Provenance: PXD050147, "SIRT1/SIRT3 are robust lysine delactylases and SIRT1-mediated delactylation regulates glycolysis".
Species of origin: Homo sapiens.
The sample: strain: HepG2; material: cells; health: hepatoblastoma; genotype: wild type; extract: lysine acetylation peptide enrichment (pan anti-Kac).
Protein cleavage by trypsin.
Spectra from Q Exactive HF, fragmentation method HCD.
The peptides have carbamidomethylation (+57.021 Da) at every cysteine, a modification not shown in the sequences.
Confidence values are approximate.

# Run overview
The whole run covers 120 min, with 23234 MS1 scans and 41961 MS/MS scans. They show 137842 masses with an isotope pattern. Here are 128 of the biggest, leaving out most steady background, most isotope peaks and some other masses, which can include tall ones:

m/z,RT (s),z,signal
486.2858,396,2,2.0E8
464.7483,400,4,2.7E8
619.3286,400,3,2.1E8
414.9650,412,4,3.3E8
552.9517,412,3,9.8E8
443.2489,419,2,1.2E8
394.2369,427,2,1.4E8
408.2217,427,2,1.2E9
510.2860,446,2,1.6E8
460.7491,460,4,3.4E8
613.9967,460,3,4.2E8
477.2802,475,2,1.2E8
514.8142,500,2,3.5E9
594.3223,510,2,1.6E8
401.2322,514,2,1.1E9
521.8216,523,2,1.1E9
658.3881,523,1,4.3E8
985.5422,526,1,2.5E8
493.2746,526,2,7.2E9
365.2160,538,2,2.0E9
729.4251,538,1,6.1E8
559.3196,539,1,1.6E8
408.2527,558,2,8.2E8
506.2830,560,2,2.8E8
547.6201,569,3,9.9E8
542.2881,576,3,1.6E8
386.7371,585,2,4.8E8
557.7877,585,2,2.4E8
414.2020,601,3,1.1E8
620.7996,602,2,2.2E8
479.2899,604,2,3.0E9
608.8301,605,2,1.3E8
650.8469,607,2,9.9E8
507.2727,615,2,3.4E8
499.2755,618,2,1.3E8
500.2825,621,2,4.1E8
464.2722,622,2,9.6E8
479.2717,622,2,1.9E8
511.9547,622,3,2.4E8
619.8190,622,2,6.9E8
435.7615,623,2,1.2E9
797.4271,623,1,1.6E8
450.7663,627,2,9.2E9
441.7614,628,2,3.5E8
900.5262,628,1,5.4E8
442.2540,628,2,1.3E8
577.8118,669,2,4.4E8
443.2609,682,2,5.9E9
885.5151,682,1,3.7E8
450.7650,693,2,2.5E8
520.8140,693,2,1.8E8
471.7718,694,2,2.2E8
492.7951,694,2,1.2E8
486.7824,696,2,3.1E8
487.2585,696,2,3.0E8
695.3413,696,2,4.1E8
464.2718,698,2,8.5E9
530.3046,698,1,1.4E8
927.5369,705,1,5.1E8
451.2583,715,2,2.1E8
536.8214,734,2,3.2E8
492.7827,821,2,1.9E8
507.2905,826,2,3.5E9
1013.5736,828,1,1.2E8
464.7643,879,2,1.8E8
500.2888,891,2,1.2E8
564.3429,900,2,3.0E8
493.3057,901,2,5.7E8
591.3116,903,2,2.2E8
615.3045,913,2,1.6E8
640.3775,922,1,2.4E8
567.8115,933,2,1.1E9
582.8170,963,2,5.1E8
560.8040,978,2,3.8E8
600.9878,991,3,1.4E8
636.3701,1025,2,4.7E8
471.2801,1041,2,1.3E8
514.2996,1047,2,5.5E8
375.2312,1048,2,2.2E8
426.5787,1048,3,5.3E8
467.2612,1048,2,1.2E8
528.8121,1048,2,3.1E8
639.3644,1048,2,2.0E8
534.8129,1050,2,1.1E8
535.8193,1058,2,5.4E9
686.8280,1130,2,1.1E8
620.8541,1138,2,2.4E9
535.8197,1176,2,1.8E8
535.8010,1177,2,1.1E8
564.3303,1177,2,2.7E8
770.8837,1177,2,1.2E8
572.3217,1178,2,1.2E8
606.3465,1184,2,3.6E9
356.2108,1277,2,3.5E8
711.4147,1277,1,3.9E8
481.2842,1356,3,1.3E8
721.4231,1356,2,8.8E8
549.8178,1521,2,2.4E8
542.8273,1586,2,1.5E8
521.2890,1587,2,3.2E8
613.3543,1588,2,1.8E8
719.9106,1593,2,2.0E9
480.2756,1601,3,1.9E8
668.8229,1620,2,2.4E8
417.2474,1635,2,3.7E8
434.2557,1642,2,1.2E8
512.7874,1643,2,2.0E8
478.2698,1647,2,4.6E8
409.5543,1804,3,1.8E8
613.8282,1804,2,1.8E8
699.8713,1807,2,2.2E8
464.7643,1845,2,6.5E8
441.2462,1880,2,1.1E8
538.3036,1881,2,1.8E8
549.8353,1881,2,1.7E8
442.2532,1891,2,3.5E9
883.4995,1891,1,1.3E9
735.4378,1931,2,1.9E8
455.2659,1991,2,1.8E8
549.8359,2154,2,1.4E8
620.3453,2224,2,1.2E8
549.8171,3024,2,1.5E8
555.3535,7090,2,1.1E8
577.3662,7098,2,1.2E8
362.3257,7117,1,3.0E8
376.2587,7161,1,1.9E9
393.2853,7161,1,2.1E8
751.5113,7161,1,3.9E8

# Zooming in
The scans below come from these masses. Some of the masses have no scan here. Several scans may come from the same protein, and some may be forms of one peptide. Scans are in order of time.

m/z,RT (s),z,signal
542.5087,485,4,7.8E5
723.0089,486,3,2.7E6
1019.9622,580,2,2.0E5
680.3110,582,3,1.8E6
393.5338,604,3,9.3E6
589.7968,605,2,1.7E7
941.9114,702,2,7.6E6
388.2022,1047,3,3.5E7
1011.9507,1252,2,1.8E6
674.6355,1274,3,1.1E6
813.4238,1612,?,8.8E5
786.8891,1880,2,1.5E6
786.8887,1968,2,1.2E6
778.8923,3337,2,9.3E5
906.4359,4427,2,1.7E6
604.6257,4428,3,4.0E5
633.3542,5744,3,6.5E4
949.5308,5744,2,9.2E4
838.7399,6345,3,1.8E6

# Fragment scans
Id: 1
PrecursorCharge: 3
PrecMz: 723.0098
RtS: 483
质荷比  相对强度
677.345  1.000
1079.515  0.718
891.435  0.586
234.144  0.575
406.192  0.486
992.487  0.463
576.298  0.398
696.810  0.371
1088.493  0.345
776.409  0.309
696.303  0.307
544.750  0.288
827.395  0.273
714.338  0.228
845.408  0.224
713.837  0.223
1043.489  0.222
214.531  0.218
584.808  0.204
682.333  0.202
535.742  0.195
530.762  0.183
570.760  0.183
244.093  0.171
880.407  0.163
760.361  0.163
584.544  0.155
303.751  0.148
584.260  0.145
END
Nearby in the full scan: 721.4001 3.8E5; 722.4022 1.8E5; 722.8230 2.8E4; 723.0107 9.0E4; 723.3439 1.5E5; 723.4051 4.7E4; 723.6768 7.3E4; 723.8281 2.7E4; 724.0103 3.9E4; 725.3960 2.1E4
Ions assigned: 234.144 y2, 244.093 internal EN, 406.192 y4, 535.742 b9-H2O++, 544.750 b9++, 576.298 y5, 677.345 y6, 696.303 b12++, 696.810 y13-NH3++, 776.409 y7, 827.395 b7-H2O, 845.408 b7, 891.435 y8, 992.487 y9, 1079.515 y10, 1088.493 b9
Proposed peptide: KREENTSNESTDVTK(ac)GDSK (0.99)

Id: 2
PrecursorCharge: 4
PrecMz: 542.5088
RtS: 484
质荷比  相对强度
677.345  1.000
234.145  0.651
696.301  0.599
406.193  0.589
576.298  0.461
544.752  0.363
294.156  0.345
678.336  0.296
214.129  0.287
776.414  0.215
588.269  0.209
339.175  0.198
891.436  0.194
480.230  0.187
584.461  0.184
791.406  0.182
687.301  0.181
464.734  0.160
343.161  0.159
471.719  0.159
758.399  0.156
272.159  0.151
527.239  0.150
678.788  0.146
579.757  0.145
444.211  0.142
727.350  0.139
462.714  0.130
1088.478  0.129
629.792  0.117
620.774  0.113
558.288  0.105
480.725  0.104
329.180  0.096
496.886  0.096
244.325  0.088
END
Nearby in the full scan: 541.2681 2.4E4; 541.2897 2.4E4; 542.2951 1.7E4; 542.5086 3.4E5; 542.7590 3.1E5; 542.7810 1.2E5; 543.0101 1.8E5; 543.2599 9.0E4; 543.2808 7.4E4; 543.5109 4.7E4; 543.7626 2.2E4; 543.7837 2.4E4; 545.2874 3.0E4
The same neutral mass as scan 1, at another charge and at about the same time. Recurring here: that scan's b9++, b12++, y2, y4, y5, y6, y7 and y8.
Ions assigned: 234.145 y2, 272.159 internal TK(ac), 329.180 internal TK(ac)G, 339.175 y6++, 343.161 internal K(ac)GD, 406.193 y4, 444.211 internal TK(ac)GD, 471.719 b8-NH3++, 480.230 b8++, 544.752 b9++, 558.288 y5-H2O, 576.298 y5, 579.757 b10-NH3++, 588.269 b10++, 629.792 b11-H2O++, 677.345 y6, 687.301 b12-H2O++, 696.301 b12++, 758.399 y7-H2O, 776.414 y7, 891.436 y8
Proposed peptide: KREENTSNESTDVTK(ac)GDSK (0.99)

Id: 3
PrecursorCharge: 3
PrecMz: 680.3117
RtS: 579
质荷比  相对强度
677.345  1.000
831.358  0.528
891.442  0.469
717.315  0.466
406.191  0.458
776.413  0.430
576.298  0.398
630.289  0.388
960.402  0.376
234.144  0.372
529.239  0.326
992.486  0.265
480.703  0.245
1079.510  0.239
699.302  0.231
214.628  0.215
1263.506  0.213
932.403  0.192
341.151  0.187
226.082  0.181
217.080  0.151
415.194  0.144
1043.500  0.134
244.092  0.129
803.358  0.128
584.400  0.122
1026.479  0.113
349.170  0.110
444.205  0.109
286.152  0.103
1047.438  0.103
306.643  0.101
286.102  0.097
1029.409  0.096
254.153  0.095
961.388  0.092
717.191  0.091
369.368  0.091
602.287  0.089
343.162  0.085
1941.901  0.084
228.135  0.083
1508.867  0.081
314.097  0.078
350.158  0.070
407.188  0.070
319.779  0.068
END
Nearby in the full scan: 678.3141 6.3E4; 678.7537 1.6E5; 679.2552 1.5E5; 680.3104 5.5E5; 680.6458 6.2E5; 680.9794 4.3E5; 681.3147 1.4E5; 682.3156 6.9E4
Against scan 2, the neutral mass is about 128.09 Da lighter. Recurring here: that scan's y2, y4, y5, y6, y7 and y8. Shifted by that mass, divided by the ion's charge: scan 2's b9++ to 480.703 (b8++ here).
Ions assigned: 217.080 internal ES, 226.082 internal EN-H2O, 228.135 internal K(ac)G, 234.144 y2, 244.092 internal EN, 286.152 b2, 306.643 b5-H2O++, 343.162 internal K(ac)GD, 349.170 y3, 350.158 b6-H2O++, 406.191 y4, 415.194 b3, 444.205 internal TK(ac)GD, 480.703 b8++, 529.239 b4, 576.298 y5, 602.287 a5, 630.289 b5, 677.345 y6, 699.302 b6-H2O, 717.315 b6, 776.413 y7, 803.358 a7, 831.358 b7, 891.442 y8, 932.403 a8, 960.402 b8, 992.486 y9, 1029.409 b9-H2O, 1047.438 b9, 1079.510 y10, 1263.506 b11
Proposed peptide: REENTSNESTDVTK(ac)GDSK (0.99)

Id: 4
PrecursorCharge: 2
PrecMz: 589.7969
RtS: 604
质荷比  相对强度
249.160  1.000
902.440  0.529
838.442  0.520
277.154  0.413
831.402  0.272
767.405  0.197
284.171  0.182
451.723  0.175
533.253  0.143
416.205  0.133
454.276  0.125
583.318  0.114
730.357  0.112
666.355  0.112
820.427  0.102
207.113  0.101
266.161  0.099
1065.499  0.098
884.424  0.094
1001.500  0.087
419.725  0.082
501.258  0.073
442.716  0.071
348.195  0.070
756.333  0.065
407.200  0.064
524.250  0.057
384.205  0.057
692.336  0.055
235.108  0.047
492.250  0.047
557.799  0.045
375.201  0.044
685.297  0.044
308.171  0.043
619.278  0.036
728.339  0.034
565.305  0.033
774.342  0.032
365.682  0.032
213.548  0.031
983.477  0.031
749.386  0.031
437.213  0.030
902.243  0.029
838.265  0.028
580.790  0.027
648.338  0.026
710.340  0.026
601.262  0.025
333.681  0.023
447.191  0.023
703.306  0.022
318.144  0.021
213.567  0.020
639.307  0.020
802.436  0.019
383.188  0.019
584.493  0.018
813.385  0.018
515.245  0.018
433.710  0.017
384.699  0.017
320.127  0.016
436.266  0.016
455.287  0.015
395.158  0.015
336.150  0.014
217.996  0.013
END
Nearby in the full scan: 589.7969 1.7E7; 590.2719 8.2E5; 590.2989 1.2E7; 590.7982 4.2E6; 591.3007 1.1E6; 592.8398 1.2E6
Ions assigned: 207.113 internal YA-CO, 235.108 internal YA, 249.160 a2, 266.161 y2-H2O, 277.154 b2, 284.171 y2, 308.171 internal K(ac)H, 320.127 internal ATM(ox), 333.681 y5-CH4SO++, 348.195 b3, 365.682 y5++, 384.205 y6-CH4SO++, 407.200 y6-H2O++, 416.205 y6++, 419.725 y7-CH4SO++, 436.266 y3-H2O, 437.213 internal EK(ac)H, 442.716 y7-H2O++, 447.191 internal M(ox)EK(ac), 451.723 y7++, 454.276 y3, 501.258 y8-CH4SO++, 524.250 y8-H2O++, 533.253 y8++, 557.799 parent-CH4SO++, 565.305 y4-H2O, 580.790 parent-H2O++, 583.318 y4, 666.355 y5-CH4SO, 730.357 y5, 767.405 y6-CH4SO, 813.385 y6-H2O, 831.402 y6, 838.442 y7-CH4SO, 884.424 y7-H2O, 902.440 y7, 1001.500 y8-CH4SO, 1065.499 y8
Proposed peptide: LYATM(ox)EK(ac)HK (0.99)

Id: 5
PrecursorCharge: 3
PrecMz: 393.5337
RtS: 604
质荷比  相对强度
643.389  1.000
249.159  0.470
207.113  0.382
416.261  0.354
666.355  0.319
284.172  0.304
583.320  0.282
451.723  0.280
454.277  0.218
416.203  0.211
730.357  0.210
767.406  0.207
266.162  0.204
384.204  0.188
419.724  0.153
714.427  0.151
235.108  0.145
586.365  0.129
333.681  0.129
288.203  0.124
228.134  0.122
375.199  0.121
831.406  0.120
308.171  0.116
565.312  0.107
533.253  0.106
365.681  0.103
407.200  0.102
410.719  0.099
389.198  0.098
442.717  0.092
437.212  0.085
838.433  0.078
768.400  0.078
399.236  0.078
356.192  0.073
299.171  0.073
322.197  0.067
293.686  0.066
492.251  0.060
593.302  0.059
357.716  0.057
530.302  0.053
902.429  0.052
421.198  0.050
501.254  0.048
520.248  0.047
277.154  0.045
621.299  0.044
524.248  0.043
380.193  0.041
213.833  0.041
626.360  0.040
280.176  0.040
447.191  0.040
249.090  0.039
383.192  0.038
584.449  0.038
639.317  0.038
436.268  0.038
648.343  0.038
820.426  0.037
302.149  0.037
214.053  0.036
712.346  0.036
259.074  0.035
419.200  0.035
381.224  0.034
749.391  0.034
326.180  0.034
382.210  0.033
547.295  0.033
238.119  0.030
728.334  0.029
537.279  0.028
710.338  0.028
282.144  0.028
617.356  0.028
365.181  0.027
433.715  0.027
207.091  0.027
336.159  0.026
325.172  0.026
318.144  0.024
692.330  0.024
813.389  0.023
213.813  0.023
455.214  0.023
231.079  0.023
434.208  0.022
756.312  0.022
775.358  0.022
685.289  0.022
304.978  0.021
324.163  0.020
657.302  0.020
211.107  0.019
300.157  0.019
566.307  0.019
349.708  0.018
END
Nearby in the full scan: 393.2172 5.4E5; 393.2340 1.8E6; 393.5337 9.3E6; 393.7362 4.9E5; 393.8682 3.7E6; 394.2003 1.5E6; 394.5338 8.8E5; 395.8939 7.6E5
Same neutral mass as scan 4, in a different charge state and at about the same time. Shared peaks include that scan's y3, y4, y5, y5++, y6, y6++, y7++ and y8++.
Ions assigned: 249.159 a2, 266.162 y2-H2O, 277.154 b2, 284.172 y2, 333.681 y5-CH4SO++, 365.681 y5++, 384.204 y6-CH4SO++, 407.200 y6-H2O++, 416.203 y6++, 419.200 internal EK(ac)H-H2O, 419.724 y7-CH4SO++, 436.268 y3-H2O, 437.212 internal EK(ac)H, 442.717 y7-H2O++, 447.191 internal M(ox)EK(ac), 451.723 y7++, 454.277 y3, 501.254 y8-CH4SO++, 524.248 y8-H2O++, 533.253 y8++, 565.312 y4-H2O, 583.320 y4, 666.355 y5-CH4SO, 712.346 y5-H2O, 730.357 y5, 767.406 y6-CH4SO, 813.389 y6-H2O, 831.406 y6
Proposed peptide: LYATM(ox)EK(ac)HK (0.99)

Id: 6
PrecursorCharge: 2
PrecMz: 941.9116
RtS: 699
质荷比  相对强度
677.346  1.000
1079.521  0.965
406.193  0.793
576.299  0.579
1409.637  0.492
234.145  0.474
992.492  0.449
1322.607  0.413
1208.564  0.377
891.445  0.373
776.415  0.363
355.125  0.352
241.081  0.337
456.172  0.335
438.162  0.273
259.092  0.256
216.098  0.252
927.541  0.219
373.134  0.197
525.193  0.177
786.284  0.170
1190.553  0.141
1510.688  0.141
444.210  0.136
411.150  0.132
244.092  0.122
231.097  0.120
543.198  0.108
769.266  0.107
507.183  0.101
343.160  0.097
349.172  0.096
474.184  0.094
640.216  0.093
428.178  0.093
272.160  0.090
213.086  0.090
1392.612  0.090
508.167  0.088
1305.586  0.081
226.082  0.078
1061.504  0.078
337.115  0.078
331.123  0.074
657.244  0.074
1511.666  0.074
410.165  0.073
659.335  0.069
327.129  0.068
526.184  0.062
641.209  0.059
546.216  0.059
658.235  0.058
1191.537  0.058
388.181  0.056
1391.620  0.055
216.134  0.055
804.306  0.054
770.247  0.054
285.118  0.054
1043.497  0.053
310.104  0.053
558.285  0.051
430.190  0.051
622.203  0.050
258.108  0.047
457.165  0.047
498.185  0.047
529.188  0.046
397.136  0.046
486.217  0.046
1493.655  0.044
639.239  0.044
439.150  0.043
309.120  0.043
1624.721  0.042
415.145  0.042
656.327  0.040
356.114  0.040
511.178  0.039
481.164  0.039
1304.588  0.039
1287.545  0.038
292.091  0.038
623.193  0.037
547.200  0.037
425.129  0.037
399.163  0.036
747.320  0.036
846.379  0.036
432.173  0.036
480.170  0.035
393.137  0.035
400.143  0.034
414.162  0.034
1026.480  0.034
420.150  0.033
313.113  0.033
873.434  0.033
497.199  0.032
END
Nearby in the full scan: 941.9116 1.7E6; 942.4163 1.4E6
Against scan 3, this peptide measures about 156.10 Da lighter. The peaks in common include scan 3's y3, y4, y5, y6, y7, y8, y9 and y10. Shifted by that mass: that scan's b3 to 259.092 (b2 here), b4 to 373.134 (b3 here), b5 to 474.184 (b4 here), b8 to 804.306 (b7 here).
Ions assigned: 216.098 internal NT, 216.134 y2-H2O, 226.082 internal EN-H2O, 231.097 a2, 234.145 y2, 241.081 b2-H2O, 244.092 internal EN, 259.092 b2, 272.160 internal TK(ac), 313.113 internal SNE-H2O, 331.123 internal SNE, 343.160 internal K(ac)GD, 349.172 y3, 355.125 b3-H2O, 373.134 b3, 388.181 y4-H2O, 406.193 y4, 430.190 internal K(ac)GDS, 432.173 internal ENTS, 444.210 internal TK(ac)GD, 456.172 b4-H2O, 474.184 b4, 558.285 y5-H2O, 576.299 y5, 657.244 b6-H2O, 658.235 b6-NH3, 659.335 y6-H2O, 677.346 y6, 776.415 y7, 786.284 b7-H2O, 804.306 b7, 873.434 y8-H2O, 891.445 y8, 992.492 y9, 1061.504 y10-H2O, 1079.521 y10, 1190.553 y11-H2O, 1191.537 y11-NH3, 1208.564 y11, 1304.588 y12-H2O, 1305.586 y12-NH3, 1322.607 y12, 1391.620 y13-H2O, 1392.612 y13-NH3, 1409.637 y13, 1493.655 y14-NH3, 1510.688 y14, 1624.721 y15
Proposed peptide: EENTSNESTDVTK(ac)GDSK (0.99)

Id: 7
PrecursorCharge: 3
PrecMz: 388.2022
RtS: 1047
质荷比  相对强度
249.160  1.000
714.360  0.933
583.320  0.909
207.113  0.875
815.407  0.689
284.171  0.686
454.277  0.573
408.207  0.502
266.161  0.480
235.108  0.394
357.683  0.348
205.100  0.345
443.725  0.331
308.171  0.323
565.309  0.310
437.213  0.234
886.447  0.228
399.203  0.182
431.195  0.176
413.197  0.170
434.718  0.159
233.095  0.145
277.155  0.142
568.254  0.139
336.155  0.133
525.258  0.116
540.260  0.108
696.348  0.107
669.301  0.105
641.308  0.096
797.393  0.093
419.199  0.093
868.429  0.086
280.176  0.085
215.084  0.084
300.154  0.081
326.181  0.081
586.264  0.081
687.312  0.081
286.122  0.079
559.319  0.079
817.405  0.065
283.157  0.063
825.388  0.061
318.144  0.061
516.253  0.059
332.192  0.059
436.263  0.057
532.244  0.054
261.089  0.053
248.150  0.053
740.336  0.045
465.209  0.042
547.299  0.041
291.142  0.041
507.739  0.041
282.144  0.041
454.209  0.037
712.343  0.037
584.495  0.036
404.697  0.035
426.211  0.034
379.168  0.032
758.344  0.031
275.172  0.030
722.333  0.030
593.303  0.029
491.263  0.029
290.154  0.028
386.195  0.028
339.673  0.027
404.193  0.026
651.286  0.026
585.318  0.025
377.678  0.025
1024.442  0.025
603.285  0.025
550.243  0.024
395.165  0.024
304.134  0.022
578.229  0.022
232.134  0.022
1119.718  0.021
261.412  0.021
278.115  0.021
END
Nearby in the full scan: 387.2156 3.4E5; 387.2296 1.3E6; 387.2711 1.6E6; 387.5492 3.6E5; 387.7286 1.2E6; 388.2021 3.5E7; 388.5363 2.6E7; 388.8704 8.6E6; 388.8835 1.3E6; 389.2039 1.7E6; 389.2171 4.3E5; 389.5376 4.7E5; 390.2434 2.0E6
Against scan 4, the neutral mass is about 15.99 Da lighter. Shared peaks include scan 4's b2, y2, y3 and y4. Moved by the same mass, divided by the ion's charge: scan 4's y5 to 714.360, y5++ to 357.683, y6 to 815.407, y6++ to 408.207, y7 to 886.447.
Ions assigned: 205.100 internal TM-CO, 207.113 internal YA-CO, 215.084 internal TM-H2O, 233.095 internal TM, 235.108 internal YA, 249.160 a2, 261.089 internal ME, 266.161 y2-H2O, 277.155 b2, 280.176 internal K(ac)H-CO, 282.144 internal EK(ac)-H2O, 283.157 y4-H2O++, 284.171 y2, 286.122 internal ATM-H2O, 300.154 internal EK(ac), 304.134 internal ATM, 308.171 internal K(ac)H, 318.144 internal YAT-H2O, 336.155 internal YAT, 357.683 y5++, 399.203 y6-H2O++, 408.207 y6++, 431.195 internal MEK(ac), 434.718 y7-H2O++, 436.263 y3-H2O, 437.213 internal EK(ac)H, 443.725 y7++, 454.277 y3, 516.253 y8-H2O++, 525.258 y8++, 532.244 internal TMEK(ac), 565.309 y4-H2O, 568.254 internal MEK(ac)H, 583.320 y4, 696.348 y5-H2O, 714.360 y5, 797.393 y6-H2O, 815.407 y6, 868.429 y7-H2O, 886.447 y7
Proposed peptide: LYATMEK(ac)HK (0.95)

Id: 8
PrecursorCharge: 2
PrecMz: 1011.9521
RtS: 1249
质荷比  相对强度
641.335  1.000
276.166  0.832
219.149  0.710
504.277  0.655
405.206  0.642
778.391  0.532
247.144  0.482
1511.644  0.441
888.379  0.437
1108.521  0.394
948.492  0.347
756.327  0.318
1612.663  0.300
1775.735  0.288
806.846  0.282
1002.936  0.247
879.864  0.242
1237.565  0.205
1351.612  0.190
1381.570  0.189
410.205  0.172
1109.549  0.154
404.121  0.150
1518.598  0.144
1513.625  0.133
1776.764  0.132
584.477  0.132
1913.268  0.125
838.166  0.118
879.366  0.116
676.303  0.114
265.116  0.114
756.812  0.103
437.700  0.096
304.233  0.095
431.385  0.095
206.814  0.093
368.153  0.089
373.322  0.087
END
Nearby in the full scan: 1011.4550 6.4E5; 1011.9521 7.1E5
Ions assigned: 219.149 a2, 247.144 b2, 265.116 internal YT, 276.166 y2, 404.121 internal CNE, 405.206 y3, 410.205 b3, 504.277 y4, 641.335 y5, 676.303 y10++, 756.327 y11++, 778.391 y6, 806.846 y12++, 879.366 y13-H2O++, 879.864 y13-NH3++, 888.379 y13++, 948.492 y7, 1002.936 parent-NH3++, 1108.521 y8, 1237.565 y9, 1351.612 y10, 1381.570 b10, 1511.644 y11, 1518.598 b11, 1612.663 y12, 1775.735 y13
Proposed peptide: FVYTCNECK(ac)HHVETR picked at isotope +1 (0.99)

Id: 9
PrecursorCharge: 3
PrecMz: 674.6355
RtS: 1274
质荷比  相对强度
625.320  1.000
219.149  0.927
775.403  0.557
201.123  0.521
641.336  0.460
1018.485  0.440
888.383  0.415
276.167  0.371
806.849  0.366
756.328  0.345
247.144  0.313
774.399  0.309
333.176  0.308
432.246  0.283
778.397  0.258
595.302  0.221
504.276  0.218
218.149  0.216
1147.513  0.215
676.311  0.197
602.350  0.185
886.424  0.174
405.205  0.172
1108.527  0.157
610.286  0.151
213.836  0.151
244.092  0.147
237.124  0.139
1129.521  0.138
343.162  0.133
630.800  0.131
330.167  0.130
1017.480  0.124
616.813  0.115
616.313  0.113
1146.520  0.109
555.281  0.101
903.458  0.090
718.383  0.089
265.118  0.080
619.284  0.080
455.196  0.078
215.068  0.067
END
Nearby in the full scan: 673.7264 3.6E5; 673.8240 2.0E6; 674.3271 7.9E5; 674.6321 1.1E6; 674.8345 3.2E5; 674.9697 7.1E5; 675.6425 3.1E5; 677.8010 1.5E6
Ions assigned: 219.149 a2, 237.124 internal YT-CO, 244.092 internal NE, 247.144 b2, 265.118 internal YT, 276.167 y2, 330.167 internal VET, 405.205 y3, 504.276 y4, 610.286 y9-H2O++, 619.284 y9++, 641.336 y5, 676.311 y10++, 756.328 y11++, 778.397 y6, 806.849 y12++, 888.383 y13++, 1108.527 y8
Proposed peptide: FVYTCNECK(ac)HHVETR (0.99)

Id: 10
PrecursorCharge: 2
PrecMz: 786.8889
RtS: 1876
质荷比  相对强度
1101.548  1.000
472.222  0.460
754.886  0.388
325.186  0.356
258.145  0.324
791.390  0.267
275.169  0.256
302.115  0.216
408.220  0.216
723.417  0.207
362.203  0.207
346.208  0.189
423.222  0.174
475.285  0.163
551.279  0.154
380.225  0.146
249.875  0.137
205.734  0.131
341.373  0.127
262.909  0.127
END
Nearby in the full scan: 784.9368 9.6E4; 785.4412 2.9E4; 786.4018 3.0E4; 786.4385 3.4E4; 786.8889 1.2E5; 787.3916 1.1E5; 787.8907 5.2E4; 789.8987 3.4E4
Ions assigned: 258.145 y2-NH3, 275.169 y2, 302.115 internal PGM(ox), 325.186 b3, 362.203 y3, 408.220 b4-CH4SO, 472.222 b4, 475.285 y4, 551.279 y10++, 754.886 parent-CH4SO++, 791.390 y7, 1101.548 y10
Proposed peptide: K(ac)PGM(ox)PNVSNDLSQK (0.60) or (ac)-KPGM(ox)PNVSNDLSQK (0.30)

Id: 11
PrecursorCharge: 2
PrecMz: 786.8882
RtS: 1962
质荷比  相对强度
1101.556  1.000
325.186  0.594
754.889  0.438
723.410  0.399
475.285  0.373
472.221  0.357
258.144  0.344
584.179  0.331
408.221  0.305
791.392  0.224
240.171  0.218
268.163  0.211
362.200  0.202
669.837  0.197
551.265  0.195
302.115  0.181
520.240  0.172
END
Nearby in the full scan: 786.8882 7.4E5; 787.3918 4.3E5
Ions assigned: 240.171 a2, 258.144 y2-NH3, 268.163 b2, 302.115 internal PGM(ox), 325.186 b3, 362.200 y3, 408.221 b4-CH4SO, 472.221 b4, 475.285 y4, 551.265 b5-H2O, 754.889 parent-CH4SO++, 791.392 y7, 1101.556 y10
Proposed peptide: K(ac)PGM(ox)PNVSNDLSQK (0.85)

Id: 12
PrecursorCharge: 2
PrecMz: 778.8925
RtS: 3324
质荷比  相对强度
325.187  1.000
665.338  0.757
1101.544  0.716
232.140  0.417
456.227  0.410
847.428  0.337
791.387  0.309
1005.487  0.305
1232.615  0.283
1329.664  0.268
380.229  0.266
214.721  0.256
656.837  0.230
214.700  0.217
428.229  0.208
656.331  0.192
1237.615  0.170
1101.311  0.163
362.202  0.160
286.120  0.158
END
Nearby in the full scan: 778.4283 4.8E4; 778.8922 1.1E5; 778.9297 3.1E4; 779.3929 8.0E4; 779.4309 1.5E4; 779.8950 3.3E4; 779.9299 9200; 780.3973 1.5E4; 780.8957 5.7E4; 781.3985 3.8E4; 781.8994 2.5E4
Against scan 11, the neutral mass is about 15.99 Da lighter. Shared peaks include that scan's b3, y3, y7 and y10. Shifted by that mass: that scan's b4 to 456.227.
Ions assigned: 286.120 internal PGM, 325.187 b3, 362.202 y3, 428.229 a4, 456.227 b4, 791.387 y7, 1101.544 y10
Proposed peptide: K(ac)PGMPNVSNDLSQK (0.90)

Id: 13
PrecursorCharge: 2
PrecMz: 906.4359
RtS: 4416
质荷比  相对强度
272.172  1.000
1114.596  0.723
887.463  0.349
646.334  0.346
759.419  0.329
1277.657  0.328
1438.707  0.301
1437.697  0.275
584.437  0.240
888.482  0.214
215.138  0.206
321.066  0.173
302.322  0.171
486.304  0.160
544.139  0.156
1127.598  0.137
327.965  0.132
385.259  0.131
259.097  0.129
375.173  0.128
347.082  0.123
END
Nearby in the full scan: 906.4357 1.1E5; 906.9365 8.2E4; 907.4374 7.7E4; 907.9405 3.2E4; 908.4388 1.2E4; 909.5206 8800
Ions assigned: 215.138 b2, 272.172 y2, 321.066 internal CC, 375.173 b3, 385.259 y3, 486.304 y4, 646.334 y5, 759.419 y6, 887.463 y7, 1114.596 y9, 1277.657 y10, 1437.697 y11, 1438.707 y11 isotope
Proposed peptide: TLCCYGK(ac)QLCTIPR (0.99)

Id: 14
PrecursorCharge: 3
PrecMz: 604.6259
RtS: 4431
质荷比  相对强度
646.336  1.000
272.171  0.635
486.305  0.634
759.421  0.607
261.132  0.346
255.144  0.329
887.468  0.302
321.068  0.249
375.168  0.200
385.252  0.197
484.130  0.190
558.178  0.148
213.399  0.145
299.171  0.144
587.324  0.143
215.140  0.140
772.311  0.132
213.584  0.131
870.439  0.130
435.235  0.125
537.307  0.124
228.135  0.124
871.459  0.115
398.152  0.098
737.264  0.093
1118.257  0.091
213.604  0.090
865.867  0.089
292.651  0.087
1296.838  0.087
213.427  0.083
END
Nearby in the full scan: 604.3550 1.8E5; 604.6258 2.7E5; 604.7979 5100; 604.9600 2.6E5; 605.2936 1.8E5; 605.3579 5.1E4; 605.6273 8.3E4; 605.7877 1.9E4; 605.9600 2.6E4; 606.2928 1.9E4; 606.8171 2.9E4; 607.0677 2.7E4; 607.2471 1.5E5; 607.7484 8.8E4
Same neutral mass as scan 13, in a different charge state and at about the same time. The peaks in common include that scan's b2, b3, y2, y3, y4, y5, y6 and y7.
Ions assigned: 215.140 b2, 228.135 internal GK(ac), 255.144 y2-NH3, 272.171 y2, 299.171 internal K(ac)Q, 321.068 internal CC, 375.168 b3, 385.252 y3, 435.235 y7-H2O++, 484.130 internal CCY, 486.305 y4, 646.336 y5, 737.264 b6-H2O, 759.421 y6, 870.439 y7-NH3, 887.468 y7
Proposed peptide: TLCCYGK(ac)QLCTIPR (0.99)

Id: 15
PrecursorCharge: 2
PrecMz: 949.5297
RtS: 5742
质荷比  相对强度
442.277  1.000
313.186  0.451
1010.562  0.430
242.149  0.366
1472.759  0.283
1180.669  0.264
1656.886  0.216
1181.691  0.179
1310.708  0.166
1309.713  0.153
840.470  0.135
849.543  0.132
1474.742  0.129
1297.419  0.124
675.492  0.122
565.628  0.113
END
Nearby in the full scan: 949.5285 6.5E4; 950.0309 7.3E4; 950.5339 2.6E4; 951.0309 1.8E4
Ions assigned: 242.149 b2, 313.186 b3, 442.277 y4, 840.470 y8, 1010.562 y10, 1180.669 y11, 1309.713 y12, 1310.708 y12 isotope, 1472.759 y13, 1656.886 y15
Proposed peptide: LQALYEK(ac)GLQNGVPGLR (0.99)

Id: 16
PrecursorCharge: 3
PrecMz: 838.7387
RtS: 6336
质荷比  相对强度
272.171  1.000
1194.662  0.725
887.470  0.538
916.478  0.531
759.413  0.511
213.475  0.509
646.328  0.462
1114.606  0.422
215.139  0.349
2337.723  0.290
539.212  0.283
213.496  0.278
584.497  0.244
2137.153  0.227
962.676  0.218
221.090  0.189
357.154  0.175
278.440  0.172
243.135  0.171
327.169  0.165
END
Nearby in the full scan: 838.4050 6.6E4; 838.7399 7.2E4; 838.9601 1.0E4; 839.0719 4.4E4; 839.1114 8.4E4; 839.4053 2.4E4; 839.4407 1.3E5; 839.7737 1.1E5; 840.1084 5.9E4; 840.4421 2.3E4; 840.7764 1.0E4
Ions assigned: 215.139 a2, 221.090 internal YG, 243.135 b2, 272.171 y2, 646.328 y5, 759.413 y6, 887.470 y7, 916.478 b8, 1114.606 y9
Proposed peptide: LEFSPQTLCCYGK(ac)QLCTIPR picked at isotope +1 (0.90)

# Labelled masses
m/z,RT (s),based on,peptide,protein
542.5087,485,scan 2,KREENTSNESTDVTK(ac)GDSK,EP300
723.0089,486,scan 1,KREENTSNESTDVTK(ac)GDSK,EP300
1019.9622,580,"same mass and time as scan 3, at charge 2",REENTSNESTDVTK(ac)GDSK,EP300
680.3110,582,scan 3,REENTSNESTDVTK(ac)GDSK,EP300
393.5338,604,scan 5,LYATM(ox)EK(ac)HK,EP300 (or a close relative)
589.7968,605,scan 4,LYATM(ox)EK(ac)HK,EP300 (or a close relative)
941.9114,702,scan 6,EENTSNESTDVTK(ac)GDSK,EP300
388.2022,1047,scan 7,LYATMEK(ac)HK,EP300 (or a close relative)
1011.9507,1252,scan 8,FVYTCNECK(ac)HHVETR picked at isotope +1,EP300 (or a close relative)
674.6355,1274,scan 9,FVYTCNECK(ac)HHVETR,EP300 (or a close relative)
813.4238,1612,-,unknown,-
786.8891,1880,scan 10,K(ac)PGM(ox)PNVSNDLSQK (site uncertain),EP300
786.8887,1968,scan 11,K(ac)PGM(ox)PNVSNDLSQK,EP300
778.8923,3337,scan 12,K(ac)PGMPNVSNDLSQK,EP300
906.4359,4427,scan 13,TLCCYGK(ac)QLCTIPR,EP300 (or a close relative)
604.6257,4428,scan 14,TLCCYGK(ac)QLCTIPR,EP300 (or a close relative)
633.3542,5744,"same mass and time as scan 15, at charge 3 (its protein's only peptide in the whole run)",LQALYEK(ac)GLQNGVPGLR,L2HGDH (rests on one peptide)
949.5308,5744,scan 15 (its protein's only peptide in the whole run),LQALYEK(ac)GLQNGVPGLR,L2HGDH (rests on one peptide)
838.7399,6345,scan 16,LEFSPQTLCCYGK(ac)QLCTIPR picked at isotope +1,EP300

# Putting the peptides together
- Scans 1, 2, 3, 4, 5, 6, 7, 8, 9, 10, 11, 12, 13, 14 and 16: 8 peptides of Histone acetyltransferase p300 (EP300, Q09472). These scans cover residues 1168-1187, 1528-1546, 1570-1592 and 1666-1680 of its 2414 residues. 3 of the peptides could also come from a close relative.